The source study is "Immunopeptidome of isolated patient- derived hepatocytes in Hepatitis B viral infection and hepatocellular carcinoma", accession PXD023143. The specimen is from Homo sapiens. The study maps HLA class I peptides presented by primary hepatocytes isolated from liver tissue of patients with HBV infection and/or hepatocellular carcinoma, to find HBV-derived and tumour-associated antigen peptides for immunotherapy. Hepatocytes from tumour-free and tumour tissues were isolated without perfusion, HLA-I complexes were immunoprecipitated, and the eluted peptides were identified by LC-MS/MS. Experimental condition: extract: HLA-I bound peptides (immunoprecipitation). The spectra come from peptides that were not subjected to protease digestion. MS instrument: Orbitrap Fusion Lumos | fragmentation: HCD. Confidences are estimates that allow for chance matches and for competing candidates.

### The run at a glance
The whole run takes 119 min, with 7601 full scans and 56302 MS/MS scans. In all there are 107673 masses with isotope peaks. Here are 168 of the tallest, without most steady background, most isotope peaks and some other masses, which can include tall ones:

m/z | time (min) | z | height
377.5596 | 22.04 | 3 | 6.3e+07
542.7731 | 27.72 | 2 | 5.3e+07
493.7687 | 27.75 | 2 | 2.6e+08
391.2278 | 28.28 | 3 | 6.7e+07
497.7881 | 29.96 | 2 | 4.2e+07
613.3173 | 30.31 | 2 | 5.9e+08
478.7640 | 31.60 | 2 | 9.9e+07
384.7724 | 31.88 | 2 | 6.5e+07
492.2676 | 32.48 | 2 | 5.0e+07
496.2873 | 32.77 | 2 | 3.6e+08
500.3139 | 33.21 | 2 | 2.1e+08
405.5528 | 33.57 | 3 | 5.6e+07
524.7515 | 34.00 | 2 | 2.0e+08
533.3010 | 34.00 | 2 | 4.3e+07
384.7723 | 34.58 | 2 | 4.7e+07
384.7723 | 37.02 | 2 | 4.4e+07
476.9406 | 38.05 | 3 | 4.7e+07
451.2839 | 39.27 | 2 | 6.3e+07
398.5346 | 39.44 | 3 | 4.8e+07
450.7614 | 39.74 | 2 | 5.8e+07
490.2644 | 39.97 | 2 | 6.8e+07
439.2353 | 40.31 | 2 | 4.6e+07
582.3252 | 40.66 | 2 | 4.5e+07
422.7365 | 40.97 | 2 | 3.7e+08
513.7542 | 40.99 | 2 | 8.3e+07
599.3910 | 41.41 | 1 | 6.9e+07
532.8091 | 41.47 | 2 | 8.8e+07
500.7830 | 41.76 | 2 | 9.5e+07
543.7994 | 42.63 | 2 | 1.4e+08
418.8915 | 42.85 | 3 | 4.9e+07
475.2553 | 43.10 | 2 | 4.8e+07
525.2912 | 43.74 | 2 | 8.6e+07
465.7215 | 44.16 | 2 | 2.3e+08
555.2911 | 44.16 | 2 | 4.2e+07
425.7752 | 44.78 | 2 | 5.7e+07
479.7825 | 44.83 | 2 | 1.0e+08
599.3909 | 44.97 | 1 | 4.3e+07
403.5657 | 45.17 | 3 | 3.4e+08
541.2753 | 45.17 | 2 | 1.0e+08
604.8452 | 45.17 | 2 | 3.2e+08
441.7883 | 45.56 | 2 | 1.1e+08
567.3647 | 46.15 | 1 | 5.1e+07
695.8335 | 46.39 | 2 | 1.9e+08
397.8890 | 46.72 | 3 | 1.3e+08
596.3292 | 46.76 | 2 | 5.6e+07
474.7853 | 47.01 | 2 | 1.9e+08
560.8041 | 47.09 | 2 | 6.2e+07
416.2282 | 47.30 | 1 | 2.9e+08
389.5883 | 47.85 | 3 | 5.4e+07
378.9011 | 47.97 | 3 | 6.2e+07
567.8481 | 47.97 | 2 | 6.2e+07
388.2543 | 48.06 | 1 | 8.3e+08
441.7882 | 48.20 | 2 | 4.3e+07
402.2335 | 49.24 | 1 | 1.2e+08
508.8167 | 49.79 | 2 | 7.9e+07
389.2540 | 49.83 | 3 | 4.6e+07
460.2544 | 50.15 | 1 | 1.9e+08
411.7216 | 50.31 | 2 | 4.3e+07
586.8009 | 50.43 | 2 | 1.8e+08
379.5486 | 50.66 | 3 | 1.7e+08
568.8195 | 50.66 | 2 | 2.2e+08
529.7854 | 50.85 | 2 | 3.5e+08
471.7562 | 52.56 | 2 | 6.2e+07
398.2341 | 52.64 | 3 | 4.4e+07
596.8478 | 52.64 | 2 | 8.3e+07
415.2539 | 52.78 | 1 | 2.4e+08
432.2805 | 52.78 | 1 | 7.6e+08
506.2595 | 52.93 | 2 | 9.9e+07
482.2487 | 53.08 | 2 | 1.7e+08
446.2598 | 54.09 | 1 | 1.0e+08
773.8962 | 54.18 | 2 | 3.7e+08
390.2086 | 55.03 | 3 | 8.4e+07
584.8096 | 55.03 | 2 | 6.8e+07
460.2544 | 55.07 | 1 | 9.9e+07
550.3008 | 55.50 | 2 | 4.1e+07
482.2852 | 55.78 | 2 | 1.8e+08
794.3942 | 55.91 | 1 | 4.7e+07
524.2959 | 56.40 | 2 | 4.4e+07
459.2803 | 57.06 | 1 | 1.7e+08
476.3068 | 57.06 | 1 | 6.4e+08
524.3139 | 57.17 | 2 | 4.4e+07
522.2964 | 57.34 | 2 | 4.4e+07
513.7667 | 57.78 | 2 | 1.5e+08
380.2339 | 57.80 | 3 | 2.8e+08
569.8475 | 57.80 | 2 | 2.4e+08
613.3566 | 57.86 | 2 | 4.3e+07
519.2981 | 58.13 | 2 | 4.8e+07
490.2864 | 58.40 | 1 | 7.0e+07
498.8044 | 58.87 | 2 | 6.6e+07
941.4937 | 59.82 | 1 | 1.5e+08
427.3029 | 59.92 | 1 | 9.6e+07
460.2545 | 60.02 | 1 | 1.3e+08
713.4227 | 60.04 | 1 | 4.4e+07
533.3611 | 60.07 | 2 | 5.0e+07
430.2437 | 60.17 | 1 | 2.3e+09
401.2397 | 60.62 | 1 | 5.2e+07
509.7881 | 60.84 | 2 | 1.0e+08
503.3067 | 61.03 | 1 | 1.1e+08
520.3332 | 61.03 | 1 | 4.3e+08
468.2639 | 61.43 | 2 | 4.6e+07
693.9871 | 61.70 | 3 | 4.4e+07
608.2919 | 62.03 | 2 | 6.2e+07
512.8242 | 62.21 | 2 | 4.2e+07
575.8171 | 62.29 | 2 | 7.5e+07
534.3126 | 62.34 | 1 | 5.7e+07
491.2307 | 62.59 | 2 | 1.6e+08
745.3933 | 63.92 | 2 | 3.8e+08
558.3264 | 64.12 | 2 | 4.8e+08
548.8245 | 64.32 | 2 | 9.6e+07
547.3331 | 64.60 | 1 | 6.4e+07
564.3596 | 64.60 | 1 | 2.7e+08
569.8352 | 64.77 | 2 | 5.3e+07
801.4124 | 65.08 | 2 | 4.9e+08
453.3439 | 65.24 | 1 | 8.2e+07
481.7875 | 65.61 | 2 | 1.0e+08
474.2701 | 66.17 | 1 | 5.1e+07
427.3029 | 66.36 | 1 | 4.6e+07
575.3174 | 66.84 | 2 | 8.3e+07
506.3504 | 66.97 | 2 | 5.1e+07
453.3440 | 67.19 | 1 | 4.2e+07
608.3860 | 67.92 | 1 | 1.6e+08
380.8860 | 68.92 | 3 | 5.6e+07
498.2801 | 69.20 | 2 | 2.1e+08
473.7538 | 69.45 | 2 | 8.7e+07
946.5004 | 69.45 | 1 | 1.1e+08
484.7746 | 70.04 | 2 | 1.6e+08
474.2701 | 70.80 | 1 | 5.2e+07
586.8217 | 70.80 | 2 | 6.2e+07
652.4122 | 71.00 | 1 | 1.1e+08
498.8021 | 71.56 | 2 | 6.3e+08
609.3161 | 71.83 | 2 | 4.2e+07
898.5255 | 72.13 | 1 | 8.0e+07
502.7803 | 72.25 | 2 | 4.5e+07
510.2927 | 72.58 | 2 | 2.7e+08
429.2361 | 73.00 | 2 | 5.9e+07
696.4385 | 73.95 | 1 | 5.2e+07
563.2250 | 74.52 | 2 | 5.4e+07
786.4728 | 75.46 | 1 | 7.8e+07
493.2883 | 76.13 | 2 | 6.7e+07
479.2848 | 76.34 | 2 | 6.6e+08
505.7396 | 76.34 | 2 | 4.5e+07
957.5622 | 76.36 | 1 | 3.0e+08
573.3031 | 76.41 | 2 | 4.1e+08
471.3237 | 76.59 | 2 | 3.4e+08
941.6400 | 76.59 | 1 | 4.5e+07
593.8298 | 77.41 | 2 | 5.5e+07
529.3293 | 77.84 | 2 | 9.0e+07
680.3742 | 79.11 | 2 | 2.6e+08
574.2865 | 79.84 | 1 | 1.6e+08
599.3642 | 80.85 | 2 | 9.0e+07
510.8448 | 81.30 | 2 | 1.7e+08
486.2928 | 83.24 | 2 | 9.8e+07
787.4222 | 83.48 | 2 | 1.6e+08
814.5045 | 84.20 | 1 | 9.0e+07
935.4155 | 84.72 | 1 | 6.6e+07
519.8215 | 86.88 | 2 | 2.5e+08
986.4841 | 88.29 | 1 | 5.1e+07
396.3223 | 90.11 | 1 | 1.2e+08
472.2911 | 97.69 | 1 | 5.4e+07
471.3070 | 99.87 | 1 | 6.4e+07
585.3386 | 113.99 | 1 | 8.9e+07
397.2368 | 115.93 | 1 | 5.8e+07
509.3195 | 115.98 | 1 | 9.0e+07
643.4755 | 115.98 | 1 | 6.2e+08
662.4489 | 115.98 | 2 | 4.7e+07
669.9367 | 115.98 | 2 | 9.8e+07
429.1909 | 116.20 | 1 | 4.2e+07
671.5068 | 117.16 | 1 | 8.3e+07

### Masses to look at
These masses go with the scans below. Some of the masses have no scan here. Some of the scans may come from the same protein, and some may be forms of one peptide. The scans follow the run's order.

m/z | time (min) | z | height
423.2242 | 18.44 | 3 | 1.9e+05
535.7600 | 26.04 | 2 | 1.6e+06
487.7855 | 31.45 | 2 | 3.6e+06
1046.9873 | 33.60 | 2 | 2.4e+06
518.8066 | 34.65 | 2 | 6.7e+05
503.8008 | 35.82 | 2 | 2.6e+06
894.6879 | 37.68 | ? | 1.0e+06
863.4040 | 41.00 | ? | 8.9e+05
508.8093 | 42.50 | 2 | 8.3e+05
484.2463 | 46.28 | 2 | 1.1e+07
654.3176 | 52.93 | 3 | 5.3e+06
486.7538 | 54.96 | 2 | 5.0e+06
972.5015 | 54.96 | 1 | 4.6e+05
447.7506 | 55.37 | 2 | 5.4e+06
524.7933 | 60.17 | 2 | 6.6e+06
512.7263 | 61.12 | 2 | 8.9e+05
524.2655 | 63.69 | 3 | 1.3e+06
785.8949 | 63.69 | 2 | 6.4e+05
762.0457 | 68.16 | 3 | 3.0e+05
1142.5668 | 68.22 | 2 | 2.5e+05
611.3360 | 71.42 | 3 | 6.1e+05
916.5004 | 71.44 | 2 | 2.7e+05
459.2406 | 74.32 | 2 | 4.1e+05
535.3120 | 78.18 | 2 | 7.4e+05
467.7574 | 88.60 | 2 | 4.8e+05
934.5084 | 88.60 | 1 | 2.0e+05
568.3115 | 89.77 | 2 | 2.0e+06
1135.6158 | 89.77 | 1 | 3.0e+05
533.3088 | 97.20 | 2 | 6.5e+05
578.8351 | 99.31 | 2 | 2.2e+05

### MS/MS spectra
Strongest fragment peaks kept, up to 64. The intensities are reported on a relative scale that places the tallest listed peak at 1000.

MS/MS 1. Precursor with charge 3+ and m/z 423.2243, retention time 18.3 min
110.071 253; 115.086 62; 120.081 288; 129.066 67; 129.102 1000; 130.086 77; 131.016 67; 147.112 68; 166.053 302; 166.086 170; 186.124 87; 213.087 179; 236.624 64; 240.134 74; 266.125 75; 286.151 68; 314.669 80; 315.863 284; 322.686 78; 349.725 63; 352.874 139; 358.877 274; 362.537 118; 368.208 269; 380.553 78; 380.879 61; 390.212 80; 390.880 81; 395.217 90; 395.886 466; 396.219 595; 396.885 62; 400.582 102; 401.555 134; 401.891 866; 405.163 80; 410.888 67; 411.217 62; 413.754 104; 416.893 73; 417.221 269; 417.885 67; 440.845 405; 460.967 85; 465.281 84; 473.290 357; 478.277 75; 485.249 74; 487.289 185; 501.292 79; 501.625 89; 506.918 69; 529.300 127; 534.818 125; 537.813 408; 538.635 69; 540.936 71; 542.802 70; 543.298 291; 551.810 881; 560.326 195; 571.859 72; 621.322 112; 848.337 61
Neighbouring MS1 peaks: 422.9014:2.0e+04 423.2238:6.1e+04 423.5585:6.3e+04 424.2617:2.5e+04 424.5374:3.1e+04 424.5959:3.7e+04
Suggested sequence: REKKRQFEM(ox)
ID confidence: 99%
Other candidates: none
Annotated peaks: 551.810 b8^2, 401.891 p-CH4SO^3, 166.053 y1, 543.298 b8-NH3^2, 120.081 immonium F, 417.221 p-H2O^3, 487.289 b7^2, 413.754 b6^2, 542.802 b8-H2O^2, 286.151 b2, 349.725 b5^2

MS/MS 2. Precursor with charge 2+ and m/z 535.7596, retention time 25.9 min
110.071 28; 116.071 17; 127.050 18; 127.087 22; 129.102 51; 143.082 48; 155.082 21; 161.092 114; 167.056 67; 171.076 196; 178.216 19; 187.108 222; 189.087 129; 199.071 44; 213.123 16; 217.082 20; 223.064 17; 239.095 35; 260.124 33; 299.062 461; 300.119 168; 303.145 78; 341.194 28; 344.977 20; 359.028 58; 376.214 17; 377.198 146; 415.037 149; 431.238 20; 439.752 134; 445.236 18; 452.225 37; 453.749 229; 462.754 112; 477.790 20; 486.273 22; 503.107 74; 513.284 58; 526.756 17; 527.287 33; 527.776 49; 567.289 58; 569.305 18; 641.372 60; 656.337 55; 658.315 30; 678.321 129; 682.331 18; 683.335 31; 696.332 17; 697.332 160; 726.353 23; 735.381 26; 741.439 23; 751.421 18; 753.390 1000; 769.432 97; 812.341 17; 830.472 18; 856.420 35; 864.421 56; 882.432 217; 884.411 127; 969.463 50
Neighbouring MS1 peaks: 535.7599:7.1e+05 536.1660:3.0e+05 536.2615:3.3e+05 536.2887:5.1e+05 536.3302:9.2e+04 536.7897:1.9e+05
Suggested sequence: TSEPSRPEPA
ID confidence: 99%
Other candidates: none
Annotated peaks: 753.390 y7, 187.108 y2, 882.432 y8, 171.076 b2-H2O, 300.119 b3-H2O, 377.198 y7^2, 189.087 b2, 884.411 b8, 161.092 a2, 567.289 int. PSRPE, 864.421 y8-H2O, 656.337 y6, 969.463 y9, 199.071 int. SE-H2O, 856.420 a8, 658.315 b6, 341.194 int. PSR, 735.381 y7-H2O, 217.082 int. SE, 569.305 y5, 526.756 p-H2O^2

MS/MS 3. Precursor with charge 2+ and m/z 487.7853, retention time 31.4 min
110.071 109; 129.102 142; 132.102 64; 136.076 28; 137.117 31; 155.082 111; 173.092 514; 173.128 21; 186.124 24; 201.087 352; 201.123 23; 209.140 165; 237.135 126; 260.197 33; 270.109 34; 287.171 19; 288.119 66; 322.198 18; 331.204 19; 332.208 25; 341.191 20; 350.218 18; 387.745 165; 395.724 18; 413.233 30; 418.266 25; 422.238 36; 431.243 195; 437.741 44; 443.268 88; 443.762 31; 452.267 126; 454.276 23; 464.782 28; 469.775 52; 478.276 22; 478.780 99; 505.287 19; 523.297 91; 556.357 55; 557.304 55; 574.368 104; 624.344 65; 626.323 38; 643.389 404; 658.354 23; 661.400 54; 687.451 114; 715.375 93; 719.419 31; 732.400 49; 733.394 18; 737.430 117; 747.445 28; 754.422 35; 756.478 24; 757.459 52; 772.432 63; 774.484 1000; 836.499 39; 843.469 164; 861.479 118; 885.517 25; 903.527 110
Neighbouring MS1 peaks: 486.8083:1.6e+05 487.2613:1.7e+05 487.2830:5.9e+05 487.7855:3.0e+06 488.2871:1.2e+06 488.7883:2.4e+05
Suggested sequence: AESIRTGKL
ID confidence: 99%
Other candidates: none
Annotated peaks: 774.484 y7, 173.092 a2, 201.087 b2, 387.745 y7^2, 843.469 b8, 452.267 y8^2, 687.451 y6, 903.527 y8, 574.368 y5, 478.780 p-H2O^2, 715.375 b7, 288.119 b3, 132.102 y1, 556.357 y5-H2O, 557.304 b5, 757.459 y7-NH3, 422.238 b8^2, 270.109 b3-H2O, 260.197 y2, 413.233 b8-H2O^2, 885.517 y8-H2O, 418.266 y4, 756.478 y7-H2O, 186.124 int. GK, 658.354 b6, 201.123 y4-NH3^2, 287.171 int. TGK

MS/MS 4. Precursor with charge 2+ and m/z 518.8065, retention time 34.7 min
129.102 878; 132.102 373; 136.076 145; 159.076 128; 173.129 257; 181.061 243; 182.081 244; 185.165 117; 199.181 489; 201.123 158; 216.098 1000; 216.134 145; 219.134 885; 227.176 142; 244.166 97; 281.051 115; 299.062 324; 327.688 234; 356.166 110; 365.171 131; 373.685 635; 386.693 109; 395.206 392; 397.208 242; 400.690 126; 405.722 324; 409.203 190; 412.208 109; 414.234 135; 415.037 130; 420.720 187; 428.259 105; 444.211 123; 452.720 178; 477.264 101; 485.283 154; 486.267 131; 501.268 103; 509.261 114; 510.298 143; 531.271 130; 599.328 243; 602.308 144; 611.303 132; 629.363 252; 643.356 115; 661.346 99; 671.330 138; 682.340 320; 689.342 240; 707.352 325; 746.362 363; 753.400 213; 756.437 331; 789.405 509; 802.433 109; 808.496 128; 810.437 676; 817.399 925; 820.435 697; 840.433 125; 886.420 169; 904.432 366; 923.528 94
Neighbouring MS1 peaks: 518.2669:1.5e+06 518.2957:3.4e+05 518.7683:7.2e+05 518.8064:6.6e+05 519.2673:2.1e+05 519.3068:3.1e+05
Suggested sequence: IIKAVDSKY
ID confidence: 99%
Other candidates: none
Annotated peaks: 810.437 y7, 199.181 a2, 405.722 y7^2, 682.340 y6, 182.081 y1, 397.208 y3, 136.076 immonium Y, 510.298 p-NH3^2, 227.176 b2, 611.303 y5, 923.528 y8
Probably mixed in: SQIRNM(ox)ASL [z=2] - 132.102 y1, 216.098 b2, 219.134 y2, 485.283 b4, 599.328 b5, 707.352 y6, 746.362 b6, 817.399 b7, 820.435 y7, 904.432 b8

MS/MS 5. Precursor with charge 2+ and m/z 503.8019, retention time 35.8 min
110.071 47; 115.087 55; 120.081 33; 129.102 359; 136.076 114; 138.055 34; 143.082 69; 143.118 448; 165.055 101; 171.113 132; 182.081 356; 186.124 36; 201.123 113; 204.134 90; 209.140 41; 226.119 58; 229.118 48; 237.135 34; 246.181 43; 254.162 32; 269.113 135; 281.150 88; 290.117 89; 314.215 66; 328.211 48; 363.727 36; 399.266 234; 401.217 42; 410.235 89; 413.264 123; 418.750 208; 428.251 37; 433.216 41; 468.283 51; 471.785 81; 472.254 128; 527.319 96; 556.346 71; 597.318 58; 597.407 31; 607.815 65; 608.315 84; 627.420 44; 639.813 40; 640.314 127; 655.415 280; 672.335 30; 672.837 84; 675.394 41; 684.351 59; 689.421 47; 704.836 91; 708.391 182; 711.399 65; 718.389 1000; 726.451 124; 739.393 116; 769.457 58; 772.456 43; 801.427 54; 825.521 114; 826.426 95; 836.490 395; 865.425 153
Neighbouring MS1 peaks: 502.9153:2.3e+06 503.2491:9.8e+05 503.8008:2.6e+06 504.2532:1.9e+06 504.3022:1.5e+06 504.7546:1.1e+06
Suggested sequence: AVKGKIEVY
ID confidence: 99%
Other candidates: none
Annotated peaks: 143.118 a2, 836.490 y7, 182.081 y1, 418.750 y7^2, 708.391 y6, 171.113 b2, 726.451 b7, 413.264 b8^2, 825.521 b8, 136.076 immonium Y, 410.235 y7-NH3^2, 281.150 y2, 468.283 y8^2, 428.251 int. GKIE, 363.727 b7^2, 597.407 b6
Probably mixed in: AAM(ox)PRPVSY [z=2] - 143.082 b2, 269.113 y2, 290.117 b3, 718.389 y6, 739.393 b7, 826.426 b8, 865.425 y7

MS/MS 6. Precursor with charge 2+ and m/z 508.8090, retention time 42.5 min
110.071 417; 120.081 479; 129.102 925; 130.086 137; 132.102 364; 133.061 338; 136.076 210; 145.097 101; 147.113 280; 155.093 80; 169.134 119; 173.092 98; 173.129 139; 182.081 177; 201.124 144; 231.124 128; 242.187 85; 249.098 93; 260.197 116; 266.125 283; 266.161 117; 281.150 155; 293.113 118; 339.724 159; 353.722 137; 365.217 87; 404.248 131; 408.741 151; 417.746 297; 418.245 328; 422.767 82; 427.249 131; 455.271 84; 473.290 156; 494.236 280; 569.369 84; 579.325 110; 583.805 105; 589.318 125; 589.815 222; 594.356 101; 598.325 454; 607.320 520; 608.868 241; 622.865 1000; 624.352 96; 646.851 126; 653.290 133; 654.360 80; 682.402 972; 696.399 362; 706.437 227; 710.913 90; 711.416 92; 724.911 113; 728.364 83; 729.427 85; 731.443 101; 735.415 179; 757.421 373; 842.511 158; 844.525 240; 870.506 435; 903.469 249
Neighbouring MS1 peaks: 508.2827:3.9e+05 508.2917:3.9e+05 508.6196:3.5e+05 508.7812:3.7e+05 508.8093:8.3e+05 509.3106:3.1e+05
Suggested sequence: ATLDRSLLK
ID confidence: 90%
Other candidates: none
Annotated peaks: 129.102 y1-H2O, 870.506 b8, 757.421 b7, 147.113 y1, 844.525 y7, 842.511 a8, 473.290 y8^2, 130.086 y1-NH3, 260.197 y2, 731.443 y6, 145.097 a2, 173.092 b2, 242.187 y2-H2O, 729.427 a7, 422.767 y7^2

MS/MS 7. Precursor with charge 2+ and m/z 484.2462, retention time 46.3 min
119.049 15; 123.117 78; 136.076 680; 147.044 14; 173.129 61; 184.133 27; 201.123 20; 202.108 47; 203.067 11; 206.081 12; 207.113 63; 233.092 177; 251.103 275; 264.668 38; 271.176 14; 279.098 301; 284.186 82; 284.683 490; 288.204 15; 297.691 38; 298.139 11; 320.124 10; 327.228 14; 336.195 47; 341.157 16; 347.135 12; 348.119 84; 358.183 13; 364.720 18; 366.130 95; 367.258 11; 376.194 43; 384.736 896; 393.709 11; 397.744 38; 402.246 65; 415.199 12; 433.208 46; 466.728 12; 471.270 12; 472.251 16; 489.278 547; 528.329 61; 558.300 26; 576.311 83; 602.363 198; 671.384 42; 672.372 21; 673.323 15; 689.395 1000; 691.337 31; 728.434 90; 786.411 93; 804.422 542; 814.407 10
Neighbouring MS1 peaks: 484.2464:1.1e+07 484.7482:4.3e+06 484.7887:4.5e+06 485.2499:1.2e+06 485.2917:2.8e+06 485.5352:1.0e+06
Suggested sequence: YDSLSNRL
ID confidence: 98%
Other candidates: none
Annotated peaks: 689.395 y6, 136.076 immonium Y, 489.278 y4, 804.422 y7, 279.098 b2, 251.103 a2, 602.363 y5, 366.130 b3, 786.411 y7-H2O, 348.119 b3-H2O, 402.246 y3, 173.129 int. SL-CO, 336.195 y6-H2O^2, 671.384 y6-H2O, 672.372 y6-NH3, 201.123 int. SL, 472.251 y4-NH3, 288.204 y2, 271.176 y2-NH3, 358.183 int. SNR, 471.270 y4-H2O, 203.067 int. DS, 393.709 y7-H2O^2

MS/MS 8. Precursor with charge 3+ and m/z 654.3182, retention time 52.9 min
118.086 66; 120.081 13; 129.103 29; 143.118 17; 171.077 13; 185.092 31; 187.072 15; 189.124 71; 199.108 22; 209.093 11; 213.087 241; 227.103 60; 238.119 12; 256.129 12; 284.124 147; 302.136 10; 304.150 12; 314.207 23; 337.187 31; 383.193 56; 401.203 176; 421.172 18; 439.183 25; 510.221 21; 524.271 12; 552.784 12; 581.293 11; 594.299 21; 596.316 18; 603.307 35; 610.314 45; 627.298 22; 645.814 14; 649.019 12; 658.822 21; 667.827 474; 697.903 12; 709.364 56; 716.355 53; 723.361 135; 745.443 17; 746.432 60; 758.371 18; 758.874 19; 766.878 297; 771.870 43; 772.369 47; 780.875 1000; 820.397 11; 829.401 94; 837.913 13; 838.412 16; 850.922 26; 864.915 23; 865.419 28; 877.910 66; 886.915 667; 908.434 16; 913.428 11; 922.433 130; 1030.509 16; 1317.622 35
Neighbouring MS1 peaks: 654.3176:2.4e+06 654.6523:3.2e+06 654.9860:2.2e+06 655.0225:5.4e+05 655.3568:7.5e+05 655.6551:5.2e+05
Suggested sequence: DSRSQGRFLGTEPEPDAV
ID confidence: 99%
Other candidates: none
Annotated peaks: 780.875 b14^2, 886.915 b16^2, 667.827 b12^2, 213.087 int. PD, 401.203 y4, 284.124 int. PDA, 922.433 b17^2, 829.401 b15^2, 189.124 y2, 118.086 y1, 877.910 b16-H2O^2, 227.103 int. EP, 383.193 y4-H2O, 716.355 b13^2, 772.369 b14-NH3^2, 771.870 b14-H2O^2, 603.307 b11^2, 1317.622 b12-NH3, 185.092 int. PD-CO, 439.183 int. PEPD, 199.108 int. EP-CO, 627.298 y6, 594.299 b11-H2O^2, 510.221 int. PEPDA, 658.822 b12-H2O^2, 758.874 y14^2 13C, 758.371 y14^2, 1030.509 b9-NH3, 187.072 int. DA, 120.081 immonium F, 304.150 y3, 524.271 b9^2, 552.784 b10^2, 913.428 b17-H2O^2, 820.397 b15-H2O^2, 209.093 int. EP-H2O

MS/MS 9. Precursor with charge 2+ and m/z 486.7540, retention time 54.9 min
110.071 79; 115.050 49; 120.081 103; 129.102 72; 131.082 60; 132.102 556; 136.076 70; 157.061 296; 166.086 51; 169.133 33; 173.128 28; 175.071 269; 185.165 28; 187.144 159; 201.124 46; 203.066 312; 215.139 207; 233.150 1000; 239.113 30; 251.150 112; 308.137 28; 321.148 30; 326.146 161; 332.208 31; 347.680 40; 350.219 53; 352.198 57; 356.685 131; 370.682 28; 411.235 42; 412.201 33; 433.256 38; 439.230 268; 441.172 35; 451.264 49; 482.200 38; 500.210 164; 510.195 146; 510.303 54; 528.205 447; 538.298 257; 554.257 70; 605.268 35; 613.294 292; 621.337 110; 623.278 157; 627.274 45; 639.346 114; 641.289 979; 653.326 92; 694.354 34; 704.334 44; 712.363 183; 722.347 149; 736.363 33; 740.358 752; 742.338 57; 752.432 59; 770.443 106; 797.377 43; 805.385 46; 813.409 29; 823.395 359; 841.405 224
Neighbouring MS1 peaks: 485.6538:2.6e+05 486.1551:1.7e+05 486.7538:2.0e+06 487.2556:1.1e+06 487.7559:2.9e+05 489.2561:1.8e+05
Suggested sequence: SDSTHLVTL
ID confidence: 99%
Other candidates: none
Annotated peaks: 233.150 y2, 641.289 b6, 740.358 b7, 132.102 y1, 528.205 b5, 823.395 b8-H2O, 203.066 b2, 613.294 a6, 175.071 a2, 439.230 int. STHL, 841.405 b8, 215.139 y2-H2O, 712.363 a7, 500.210 a5, 326.146 int. STH, 623.278 b6-H2O, 722.347 b7-H2O, 510.195 b5-H2O, 251.150 int. HL, 770.443 y7, 110.071 immonium H, 752.432 y7-H2O, 352.198 int. THL, 350.219 int. HLV, 451.264 int. THLV, 201.124 int. VT, 441.172 int. DSTH, 412.201 b8-H2O^2, 239.113 int. TH, 321.148 b6^2, 813.409 a8, 370.682 b7^2, 308.137 int. STH-H2O, 173.128 int. VT-CO

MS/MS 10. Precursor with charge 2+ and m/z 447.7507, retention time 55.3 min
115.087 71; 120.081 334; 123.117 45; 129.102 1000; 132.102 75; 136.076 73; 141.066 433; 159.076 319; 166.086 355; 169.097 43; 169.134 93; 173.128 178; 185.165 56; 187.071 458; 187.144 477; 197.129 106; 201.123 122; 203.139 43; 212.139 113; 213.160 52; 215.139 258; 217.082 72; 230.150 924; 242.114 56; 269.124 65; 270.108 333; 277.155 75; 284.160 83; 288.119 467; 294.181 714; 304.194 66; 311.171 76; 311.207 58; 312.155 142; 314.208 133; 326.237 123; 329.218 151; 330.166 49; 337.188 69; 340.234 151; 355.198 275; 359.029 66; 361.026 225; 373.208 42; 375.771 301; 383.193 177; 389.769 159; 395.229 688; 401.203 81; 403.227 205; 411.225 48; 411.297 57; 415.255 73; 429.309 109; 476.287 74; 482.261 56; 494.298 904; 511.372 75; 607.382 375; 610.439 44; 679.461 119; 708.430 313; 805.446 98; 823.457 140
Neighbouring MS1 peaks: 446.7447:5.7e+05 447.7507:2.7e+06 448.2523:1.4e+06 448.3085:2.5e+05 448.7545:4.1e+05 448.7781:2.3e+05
Suggested sequence: ADTLVTKF
ID confidence: 99%
Other candidates: none
Annotated peaks: 230.150 int. TK, 494.298 y4, 294.181 y2, 395.229 y3, 187.144 int. TL-CO, 288.119 b3, 187.071 b2, 607.382 y5, 166.086 y1, 120.081 immonium F, 270.108 b3-H2O, 159.076 a2, 708.430 y6, 215.139 int. TL, 403.227 y7-H2O^2, 173.128 int. VT-CO, 383.193 b4-H2O, 329.218 int. VTK, 312.155 int. DTL-H2O, 823.457 y7, 314.208 int. TLV, 201.123 int. VT, 212.139 int. TK-H2O, 197.129 int. TL-H2O, 805.446 y7-H2O, 401.203 b4, 277.155 y2-NH3, 476.287 y4-H2O, 415.255 int. TLVT, 217.082 int. DT, 304.194 y5^2, 311.207 int. VTK-H2O, 482.261 b5-H2O, 185.165 int. LV-CO, 213.160 int. LV, 330.166 int. DTL, 373.208 a4

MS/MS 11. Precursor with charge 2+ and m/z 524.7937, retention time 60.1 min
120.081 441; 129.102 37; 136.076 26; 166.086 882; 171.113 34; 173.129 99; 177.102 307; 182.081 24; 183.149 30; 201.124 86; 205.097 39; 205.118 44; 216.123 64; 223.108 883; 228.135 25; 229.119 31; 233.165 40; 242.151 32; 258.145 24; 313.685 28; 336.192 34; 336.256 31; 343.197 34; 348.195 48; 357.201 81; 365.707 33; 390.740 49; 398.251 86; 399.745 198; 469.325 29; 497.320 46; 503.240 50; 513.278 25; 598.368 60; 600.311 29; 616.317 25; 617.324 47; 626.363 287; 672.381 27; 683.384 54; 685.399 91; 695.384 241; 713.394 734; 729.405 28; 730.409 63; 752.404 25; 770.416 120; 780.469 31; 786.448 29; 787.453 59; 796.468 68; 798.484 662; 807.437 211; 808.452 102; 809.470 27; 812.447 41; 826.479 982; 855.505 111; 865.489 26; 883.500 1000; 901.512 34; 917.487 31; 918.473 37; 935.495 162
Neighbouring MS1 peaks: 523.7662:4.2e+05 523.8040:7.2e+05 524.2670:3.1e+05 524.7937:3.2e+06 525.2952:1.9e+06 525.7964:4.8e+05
Suggested sequence: IQRVESLGF
ID confidence: 99%
Other candidates: none
Annotated peaks: 883.500 b8, 826.479 b7, 223.108 y2, 166.086 y1, 713.394 b6, 798.484 a7, 120.081 immonium F, 626.363 b5, 695.384 b6-H2O, 807.437 y7, 935.495 y8, 855.505 a8, 173.129 int. SL-CO, 685.399 a6, 398.251 b3, 201.124 int. SL, 357.201 b6^2, 598.368 a5, 348.195 b6-H2O^2, 497.320 b4, 205.097 y2-H2O, 918.473 y8-NH3, 336.192 y3, 171.113 int. LG, 242.151 b2, 917.487 y8-H2O, 229.119 int. VE, 469.325 a4, 313.685 b5^2, 865.489 b8-H2O, 513.278 int. QRVE, 258.145 int. SLG

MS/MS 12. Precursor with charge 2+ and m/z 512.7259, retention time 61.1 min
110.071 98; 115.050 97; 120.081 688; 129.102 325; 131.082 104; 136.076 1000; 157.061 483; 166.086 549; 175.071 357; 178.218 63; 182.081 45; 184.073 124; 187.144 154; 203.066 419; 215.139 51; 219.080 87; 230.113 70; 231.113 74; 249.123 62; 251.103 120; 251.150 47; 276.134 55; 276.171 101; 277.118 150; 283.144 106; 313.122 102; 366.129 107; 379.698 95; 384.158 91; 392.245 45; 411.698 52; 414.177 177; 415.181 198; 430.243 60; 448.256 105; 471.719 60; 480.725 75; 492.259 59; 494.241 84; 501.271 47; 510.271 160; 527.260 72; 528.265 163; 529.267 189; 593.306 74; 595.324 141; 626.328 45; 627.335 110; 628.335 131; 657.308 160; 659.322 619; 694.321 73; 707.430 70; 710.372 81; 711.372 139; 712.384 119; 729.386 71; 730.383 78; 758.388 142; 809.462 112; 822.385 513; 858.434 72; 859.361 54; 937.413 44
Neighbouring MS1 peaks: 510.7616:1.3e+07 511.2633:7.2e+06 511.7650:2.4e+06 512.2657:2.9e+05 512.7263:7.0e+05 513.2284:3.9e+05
Suggested sequence: SDYFKAM(ox)F
ID confidence: 99%
Other candidates: none
Annotated peaks: 136.076 immonium Y, 120.081 immonium F, 659.322 y5, 166.086 y1, 822.385 y6, 203.066 b2, 175.071 a2, 510.271 int. YFKA, 758.388 y6-CH4SO, 595.324 y5-CH4SO, 366.129 b3, 448.256 y4-CH4SO, 313.122 y2, 276.171 int. FK, 379.698 y6-CH4SO^2, 384.158 y3, 219.080 int. AM(ox), 494.241 y4-H2O, 480.725 p-CH4SO^2, 694.321 b6-H2O, 249.123 y2-CH4SO, 859.361 b7, 411.698 y6^2, 937.413 y7

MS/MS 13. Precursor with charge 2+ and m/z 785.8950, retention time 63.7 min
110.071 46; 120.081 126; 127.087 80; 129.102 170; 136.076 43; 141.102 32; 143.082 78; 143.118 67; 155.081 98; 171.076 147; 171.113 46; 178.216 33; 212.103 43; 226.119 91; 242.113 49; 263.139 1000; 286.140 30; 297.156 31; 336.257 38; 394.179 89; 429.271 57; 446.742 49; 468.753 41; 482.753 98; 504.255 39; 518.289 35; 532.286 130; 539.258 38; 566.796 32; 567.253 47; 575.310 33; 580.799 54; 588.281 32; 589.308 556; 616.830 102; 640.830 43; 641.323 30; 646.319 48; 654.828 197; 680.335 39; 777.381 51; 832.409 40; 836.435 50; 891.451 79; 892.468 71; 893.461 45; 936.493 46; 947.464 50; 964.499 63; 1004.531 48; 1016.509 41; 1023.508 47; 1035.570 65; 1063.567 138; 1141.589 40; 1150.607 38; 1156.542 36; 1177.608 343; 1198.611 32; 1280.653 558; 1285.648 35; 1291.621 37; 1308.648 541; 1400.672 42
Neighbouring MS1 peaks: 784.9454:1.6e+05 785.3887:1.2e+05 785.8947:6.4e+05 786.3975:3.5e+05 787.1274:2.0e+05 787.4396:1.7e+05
Suggested sequence: GLDSGHIRGAVNMPF
ID confidence: 99%
Other candidates: none
Annotated peaks: 263.139 y2, 1280.653 a13, 589.308 b12^2, 1308.648 b13, 1177.608 b12, 654.828 b13^2, 1063.567 b11, 532.286 b11^2, 120.081 immonium F, 482.753 b10^2, 394.179 y3, 891.451 y8, 143.118 a2, 1035.570 a11, 964.499 b10, 580.799 b12-NH3^2, 777.381 p-NH3^2, 836.435 b8, 947.464 b10-NH3, 646.319 b13-NH3^2, 1004.531 y9, 567.253 b6, 110.071 immonium H, 171.113 b2, 893.461 b9, 1400.672 y13, 1141.589 y10, 680.335 b7, 539.258 a6, 1291.621 b13-NH3, 1285.648 y12, 1198.611 y11, 286.140 b3

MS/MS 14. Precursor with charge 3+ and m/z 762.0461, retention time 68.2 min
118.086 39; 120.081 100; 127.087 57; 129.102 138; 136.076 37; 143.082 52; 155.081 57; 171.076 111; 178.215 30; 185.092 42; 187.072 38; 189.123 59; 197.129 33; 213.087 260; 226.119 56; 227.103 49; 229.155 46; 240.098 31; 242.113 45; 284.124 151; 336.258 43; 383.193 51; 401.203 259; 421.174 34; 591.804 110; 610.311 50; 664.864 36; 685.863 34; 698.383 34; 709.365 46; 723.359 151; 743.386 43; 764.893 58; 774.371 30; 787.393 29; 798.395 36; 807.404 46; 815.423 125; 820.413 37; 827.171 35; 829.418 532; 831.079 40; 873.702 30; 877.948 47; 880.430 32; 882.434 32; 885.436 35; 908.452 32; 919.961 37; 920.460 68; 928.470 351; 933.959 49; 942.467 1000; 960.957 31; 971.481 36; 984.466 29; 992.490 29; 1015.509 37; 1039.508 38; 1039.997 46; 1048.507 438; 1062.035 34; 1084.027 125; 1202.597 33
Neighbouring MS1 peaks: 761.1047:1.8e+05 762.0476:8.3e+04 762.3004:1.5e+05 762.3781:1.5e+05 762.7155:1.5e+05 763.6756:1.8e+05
Relative to scan 8, this peptide measures about 323.18 Da heavier. Shared peaks include scan 8's y1, y2 and y4. Moved by the same mass, divided by the ion's charge: scan 8's b9^2 to 685.863 (b12^2 here), b11^2 to 764.893 (b14^2 here), b12^2 to 829.418 (b15^2 here), b13^2 to 877.948 (b16^2 here), b14^2 to 942.467 (b17^2 here).
Suggested sequence: (pyro)-QLVDSRSQGRFLGTEPEPDAV
ID confidence: 90%
Other candidates: none
Annotated peaks: 942.467 b17^2, 829.418 b15^2, 1048.507 b19^2, 213.087 int. PD, 401.203 y4, 284.124 int. PDA, 1084.027 b20^2, 120.081 immonium F, 189.123 y2, 764.893 b14^2, 383.193 y4-H2O, 227.103 int. EP, 933.959 b17-NH3^2, 877.948 b16^2, 1039.997 b19-NH3^2, 185.092 int. PD-CO, 118.086 y1, 187.072 int. DA, 1039.508 b19-H2O^2, 820.413 b15-H2O^2, 685.863 b12^2, 197.129 a2

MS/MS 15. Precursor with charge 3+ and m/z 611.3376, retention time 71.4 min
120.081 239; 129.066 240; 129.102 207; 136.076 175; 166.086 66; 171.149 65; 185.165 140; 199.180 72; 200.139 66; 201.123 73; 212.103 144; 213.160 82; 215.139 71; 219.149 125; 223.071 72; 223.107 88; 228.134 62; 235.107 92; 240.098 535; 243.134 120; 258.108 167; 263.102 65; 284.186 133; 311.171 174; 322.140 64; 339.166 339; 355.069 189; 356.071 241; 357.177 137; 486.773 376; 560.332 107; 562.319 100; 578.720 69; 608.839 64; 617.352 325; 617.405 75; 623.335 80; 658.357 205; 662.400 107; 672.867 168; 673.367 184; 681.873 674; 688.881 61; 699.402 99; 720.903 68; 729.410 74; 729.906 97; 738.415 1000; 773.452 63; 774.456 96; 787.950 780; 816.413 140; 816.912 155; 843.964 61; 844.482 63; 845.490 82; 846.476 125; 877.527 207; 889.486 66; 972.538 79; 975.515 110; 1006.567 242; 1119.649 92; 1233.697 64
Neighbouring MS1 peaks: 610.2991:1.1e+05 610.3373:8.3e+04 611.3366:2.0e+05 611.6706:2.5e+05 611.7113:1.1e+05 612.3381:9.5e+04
Suggested sequence: EQVLENLESKRFQLV
ID confidence: 99%
Other candidates: none
Annotated peaks: 738.415 y12^2, 787.950 y13^2, 681.873 y11^2, 240.098 b2-H2O, 339.166 b3-H2O, 617.352 y10^2, 1006.567 y8, 120.081 immonium F, 877.527 y7, 673.367 y11-H2O^2 13C, 672.867 y11-H2O^2, 258.108 b2, 357.177 b3, 243.134 int. LE, 560.332 y9^2, 662.400 y5, 729.906 y12-NH3^2, 1119.649 y9, 213.160 y2-H2O, 729.410 y12-H2O^2, 215.139 int. LE-CO, 200.139 int. QV-CO, 608.839 y10-NH3^2, 1233.697 y10, 228.134 int. QV

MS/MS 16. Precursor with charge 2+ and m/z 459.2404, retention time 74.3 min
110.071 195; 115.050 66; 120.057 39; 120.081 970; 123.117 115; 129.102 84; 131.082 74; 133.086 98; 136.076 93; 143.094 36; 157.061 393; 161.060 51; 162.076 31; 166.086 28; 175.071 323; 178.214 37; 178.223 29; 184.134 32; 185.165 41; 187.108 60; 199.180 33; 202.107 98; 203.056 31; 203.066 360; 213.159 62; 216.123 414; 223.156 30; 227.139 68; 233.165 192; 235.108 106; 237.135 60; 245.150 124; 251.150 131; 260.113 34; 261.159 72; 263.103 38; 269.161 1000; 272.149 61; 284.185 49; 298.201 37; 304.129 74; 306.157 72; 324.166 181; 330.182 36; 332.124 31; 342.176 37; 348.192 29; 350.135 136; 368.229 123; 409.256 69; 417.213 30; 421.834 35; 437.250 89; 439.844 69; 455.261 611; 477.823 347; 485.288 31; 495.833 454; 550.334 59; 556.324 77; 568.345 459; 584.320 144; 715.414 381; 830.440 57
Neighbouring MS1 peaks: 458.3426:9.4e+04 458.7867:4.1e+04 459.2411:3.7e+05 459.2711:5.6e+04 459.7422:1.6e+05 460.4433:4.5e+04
Suggested sequence: SDFLSVHL
ID confidence: 99%
Other candidates: none
Annotated peaks: 269.161 y2, 120.081 immonium F, 455.261 y4, 568.345 y5, 715.414 y6, 203.066 b2, 175.071 a2, 110.071 immonium H, 233.165 int. FL-CO, 324.166 int. SVH, 350.135 b3, 251.150 y2-H2O, 368.229 y3, 235.108 int. DF-CO, 437.250 y4-H2O, 261.159 int. FL, 306.157 int. SVH-H2O, 187.108 int. SV, 237.135 int. VH, 550.334 y5-H2O, 830.440 y7, 263.103 int. DF, 330.182 int. FLS-H2O, 332.124 b3-H2O, 348.192 int. FLS

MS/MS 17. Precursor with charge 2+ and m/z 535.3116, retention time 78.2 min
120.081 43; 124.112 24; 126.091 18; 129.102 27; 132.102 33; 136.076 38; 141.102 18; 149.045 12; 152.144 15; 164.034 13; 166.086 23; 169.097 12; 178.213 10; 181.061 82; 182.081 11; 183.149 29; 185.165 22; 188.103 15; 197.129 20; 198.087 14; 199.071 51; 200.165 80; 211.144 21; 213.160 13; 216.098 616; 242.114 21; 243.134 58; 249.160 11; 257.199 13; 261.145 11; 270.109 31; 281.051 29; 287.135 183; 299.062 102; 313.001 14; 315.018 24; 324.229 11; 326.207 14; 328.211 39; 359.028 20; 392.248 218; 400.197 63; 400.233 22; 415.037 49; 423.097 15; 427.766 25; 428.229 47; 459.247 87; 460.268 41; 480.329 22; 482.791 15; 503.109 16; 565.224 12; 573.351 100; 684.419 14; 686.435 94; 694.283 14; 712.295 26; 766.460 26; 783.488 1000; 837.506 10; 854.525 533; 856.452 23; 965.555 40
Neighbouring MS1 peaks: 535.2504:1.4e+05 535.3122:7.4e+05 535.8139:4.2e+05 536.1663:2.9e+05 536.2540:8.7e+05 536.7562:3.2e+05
Suggested sequence: SQAPLLRWV
ID confidence: 99%
Other candidates: none
Annotated peaks: 783.488 y6, 216.098 b2, 854.525 y7, 392.248 y6^2, 287.135 b3, 573.351 y4, 686.435 y5, 199.071 b2-NH3, 460.268 y3, 965.555 y8-NH3, 270.109 b3-NH3, 183.149 int. PL-CO, 766.460 b7, 427.766 y7^2, 480.329 int. PLLR, 211.144 int. PL, 141.102 int. AP-CO, 188.103 a2, 198.087 b2-H2O, 169.097 int. AP, 324.229 int. PLL, 837.506 y7-NH3

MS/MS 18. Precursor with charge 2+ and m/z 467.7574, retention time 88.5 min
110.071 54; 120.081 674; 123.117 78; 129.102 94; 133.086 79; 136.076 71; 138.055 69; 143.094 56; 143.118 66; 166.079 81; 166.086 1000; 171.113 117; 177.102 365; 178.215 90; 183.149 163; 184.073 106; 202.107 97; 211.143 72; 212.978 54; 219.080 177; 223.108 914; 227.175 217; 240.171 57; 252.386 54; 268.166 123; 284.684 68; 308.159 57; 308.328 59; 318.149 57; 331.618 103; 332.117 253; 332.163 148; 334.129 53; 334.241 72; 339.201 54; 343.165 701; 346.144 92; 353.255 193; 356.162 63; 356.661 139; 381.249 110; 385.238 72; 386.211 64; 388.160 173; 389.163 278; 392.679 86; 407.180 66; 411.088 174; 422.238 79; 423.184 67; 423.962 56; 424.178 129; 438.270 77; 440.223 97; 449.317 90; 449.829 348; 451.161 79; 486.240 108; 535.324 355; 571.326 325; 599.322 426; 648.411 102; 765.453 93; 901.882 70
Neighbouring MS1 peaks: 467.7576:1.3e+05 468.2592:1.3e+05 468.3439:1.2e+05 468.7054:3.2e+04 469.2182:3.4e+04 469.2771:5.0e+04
Suggested sequence: AM(ox)IGPIIGF
ID confidence: 99%
Other candidates: none
Annotated peaks: 166.086 y1, 223.108 y2, 120.081 immonium F, 599.322 b6, 535.324 b6-CH4SO, 571.326 a6, 219.080 b2, 332.163 b3, 268.166 b3-CH4SO, 381.249 int. IGPI, 486.240 b5, 648.411 b7-CH4SO, 422.238 b5-CH4SO, 318.149 int. M(ox)IG

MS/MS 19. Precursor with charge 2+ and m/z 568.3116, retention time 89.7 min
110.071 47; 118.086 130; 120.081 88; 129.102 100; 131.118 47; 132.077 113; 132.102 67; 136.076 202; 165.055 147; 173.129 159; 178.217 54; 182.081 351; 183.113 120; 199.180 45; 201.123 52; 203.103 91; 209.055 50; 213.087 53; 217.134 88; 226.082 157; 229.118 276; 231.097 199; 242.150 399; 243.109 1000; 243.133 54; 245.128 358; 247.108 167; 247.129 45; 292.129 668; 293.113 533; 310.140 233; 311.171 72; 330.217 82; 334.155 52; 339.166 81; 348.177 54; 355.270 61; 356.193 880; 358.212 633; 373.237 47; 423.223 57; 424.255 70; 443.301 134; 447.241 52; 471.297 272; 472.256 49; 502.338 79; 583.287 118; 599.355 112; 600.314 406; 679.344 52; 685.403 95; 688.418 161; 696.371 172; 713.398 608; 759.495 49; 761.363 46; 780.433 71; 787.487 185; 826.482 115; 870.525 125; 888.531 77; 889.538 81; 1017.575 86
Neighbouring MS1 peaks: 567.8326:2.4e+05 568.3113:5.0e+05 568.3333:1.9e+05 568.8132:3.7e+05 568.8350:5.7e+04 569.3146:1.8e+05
Suggested sequence: NQIPFIIQY
ID confidence: 99%
Other candidates: none
Annotated peaks: 243.109 b2, 356.193 b3, 292.129 y2-H2O, 358.212 int. IPF, 713.398 b6, 293.113 y2-NH3, 600.314 b5, 242.150 int. QI, 245.128 int. PF, 182.081 y1, 471.297 int. IPFI, 310.140 y2, 136.076 immonium Y, 696.371 b6-NH3, 226.082 b2-NH3, 583.287 b5-NH3, 826.482 b7, 599.355 int. PFIIQ, 685.403 a6, 217.134 int. PF-CO, 120.081 immonium F, 339.166 b3-NH3, 780.433 y6, 423.223 y3
Probably mixed in: KLLFWVTEV [z=2] - 118.086 y1, 247.129 y2, 348.177 y3, 355.270 b3, 502.338 b4, 688.418 b5, 787.487 b6, 888.531 b7, 1017.575 b8

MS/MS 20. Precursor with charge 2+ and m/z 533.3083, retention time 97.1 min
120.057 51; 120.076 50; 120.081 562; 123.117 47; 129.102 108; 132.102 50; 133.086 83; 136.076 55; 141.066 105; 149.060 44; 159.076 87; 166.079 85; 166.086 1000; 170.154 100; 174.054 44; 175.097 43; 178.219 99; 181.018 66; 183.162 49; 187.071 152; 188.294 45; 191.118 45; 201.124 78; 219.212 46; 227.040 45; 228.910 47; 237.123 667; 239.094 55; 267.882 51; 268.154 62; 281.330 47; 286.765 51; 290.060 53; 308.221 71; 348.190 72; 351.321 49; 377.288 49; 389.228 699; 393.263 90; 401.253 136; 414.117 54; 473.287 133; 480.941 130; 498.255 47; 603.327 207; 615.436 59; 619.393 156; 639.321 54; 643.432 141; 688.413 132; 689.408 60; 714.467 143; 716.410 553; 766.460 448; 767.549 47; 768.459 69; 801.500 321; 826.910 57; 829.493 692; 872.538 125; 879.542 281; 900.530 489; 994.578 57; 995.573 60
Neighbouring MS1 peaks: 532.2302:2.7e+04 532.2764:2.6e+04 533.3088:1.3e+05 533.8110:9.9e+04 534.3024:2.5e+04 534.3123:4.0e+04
Suggested sequence: ADLFRLIAF
ID confidence: 99%
Other candidates: none
Annotated peaks: 166.086 y1, 829.493 b7, 237.123 y2, 120.081 immonium F, 716.410 b6, 900.530 b8, 766.460 y6, 801.500 a7, 879.542 y7, 603.327 b5, 619.393 y5, 187.071 b2, 688.413 a6, 872.538 a8, 159.076 a2, 995.573 y8 13C, 994.578 y8

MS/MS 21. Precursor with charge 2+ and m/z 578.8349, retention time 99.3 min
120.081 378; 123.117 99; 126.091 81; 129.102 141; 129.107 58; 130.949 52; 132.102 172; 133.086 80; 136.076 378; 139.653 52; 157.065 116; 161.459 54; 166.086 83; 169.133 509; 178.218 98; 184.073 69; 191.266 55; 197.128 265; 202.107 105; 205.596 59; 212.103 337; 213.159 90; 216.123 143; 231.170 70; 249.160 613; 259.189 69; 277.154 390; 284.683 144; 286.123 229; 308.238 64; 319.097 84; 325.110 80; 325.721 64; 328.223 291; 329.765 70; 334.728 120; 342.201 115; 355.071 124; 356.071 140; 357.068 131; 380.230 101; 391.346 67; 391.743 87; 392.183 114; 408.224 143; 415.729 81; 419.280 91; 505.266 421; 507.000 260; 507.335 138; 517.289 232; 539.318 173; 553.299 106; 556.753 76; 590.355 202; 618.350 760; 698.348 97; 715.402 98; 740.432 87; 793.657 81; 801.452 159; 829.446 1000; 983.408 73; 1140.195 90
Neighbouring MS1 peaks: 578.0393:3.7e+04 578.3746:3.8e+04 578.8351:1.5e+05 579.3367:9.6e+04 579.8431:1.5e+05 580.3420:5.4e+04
Suggested sequence: YLLDLPNPVI
ID confidence: 99%
Other candidates: none
Annotated peaks: 829.446 b7, 618.350 b5, 249.160 a2, 505.266 b4, 277.154 b2, 136.076 immonium Y, 328.223 y3, 590.355 a5, 539.318 y5, 132.102 y1, 801.452 a7, 408.224 int. PNPV, 342.201 int. LLD, 715.402 b6, 213.159 y2-H2O, 231.170 y2

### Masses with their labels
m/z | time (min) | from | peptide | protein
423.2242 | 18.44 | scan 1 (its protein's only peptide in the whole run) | REKKRQFEM(ox) | PPP1R2 (or a close relative) (rests on one peptide)
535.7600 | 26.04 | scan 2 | TSEPSRPEPA | TST
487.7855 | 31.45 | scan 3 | AESIRTGKL | TST
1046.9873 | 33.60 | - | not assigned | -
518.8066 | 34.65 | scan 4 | IIKAVDSKY | MTTP
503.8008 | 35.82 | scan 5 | AVKGKIEVY | HAO2
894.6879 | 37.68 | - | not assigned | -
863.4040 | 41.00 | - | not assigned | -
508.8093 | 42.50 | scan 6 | ATLDRSLLK | TST
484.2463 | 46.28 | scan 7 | YDSLSNRL | RIN2
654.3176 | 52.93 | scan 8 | DSRSQGRFLGTEPEPDAV | TST
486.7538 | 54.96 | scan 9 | SDSTHLVTL | KLHL9
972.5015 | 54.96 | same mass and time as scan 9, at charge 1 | SDSTHLVTL | KLHL9
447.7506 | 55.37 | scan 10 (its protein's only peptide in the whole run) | ADTLVTKF | ABHD10 (rests on one peptide)
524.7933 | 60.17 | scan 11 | IQRVESLGF | HAO2
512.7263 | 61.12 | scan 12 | SDYFKAM(ox)F | KLHL9 (or a close relative)
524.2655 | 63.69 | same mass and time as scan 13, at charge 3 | GLDSGHIRGAVNMPF | TST
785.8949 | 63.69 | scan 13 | GLDSGHIRGAVNMPF | TST
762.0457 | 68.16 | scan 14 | (pyro)-QLVDSRSQGRFLGTEPEPDAV | TST
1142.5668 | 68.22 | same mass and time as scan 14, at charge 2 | (pyro)-QLVDSRSQGRFLGTEPEPDAV | TST
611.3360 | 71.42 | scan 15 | EQVLENLESKRFQLV | TST
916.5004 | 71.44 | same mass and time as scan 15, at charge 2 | EQVLENLESKRFQLV | TST
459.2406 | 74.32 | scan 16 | SDFLSVHL | CCAR2
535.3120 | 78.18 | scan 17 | SQAPLLRWV | HMOX1
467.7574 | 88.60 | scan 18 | AM(ox)IGPIIGF | SLCO1B1
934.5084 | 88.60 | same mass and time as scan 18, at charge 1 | AM(ox)IGPIIGF | SLCO1B1
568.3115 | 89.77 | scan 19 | NQIPFIIQY | MX2
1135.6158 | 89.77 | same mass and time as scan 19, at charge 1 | NQIPFIIQY | MX2
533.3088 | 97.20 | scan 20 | ADLFRLIAF | RIN2
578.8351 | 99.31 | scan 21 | YLLDLPNPVI | PIK3R1

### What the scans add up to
- Scans 2, 3, 6, 8, 13, 14 and 15: 7 peptides of Thiosulfate sulfurtransferase (TST, Q16762). These scans cover residues 17-25, 142-151, 155-163 and 166-213 of its 297 residues.
- Scans 5 and 11: 2 peptides of 2-Hydroxyacid oxidase 2 (HAO2, Q9NYQ3). These scans cover residues 142-150 and 267-275 of its 351 residues.
- Scans 7 and 20: 2 peptides of Ras and Rab interactor 2 (RIN2, Q8WYP3). These scans cover residues 77-84 and 166-174 of its 895 residues.
- Scans 9 and 12: 2 peptides of Kelch-like protein 9 (KLHL9, Q9P2J3). These scans cover residues 74-81 and 295-303 of its 617 residues. 1 of the peptides could also come from a close relative.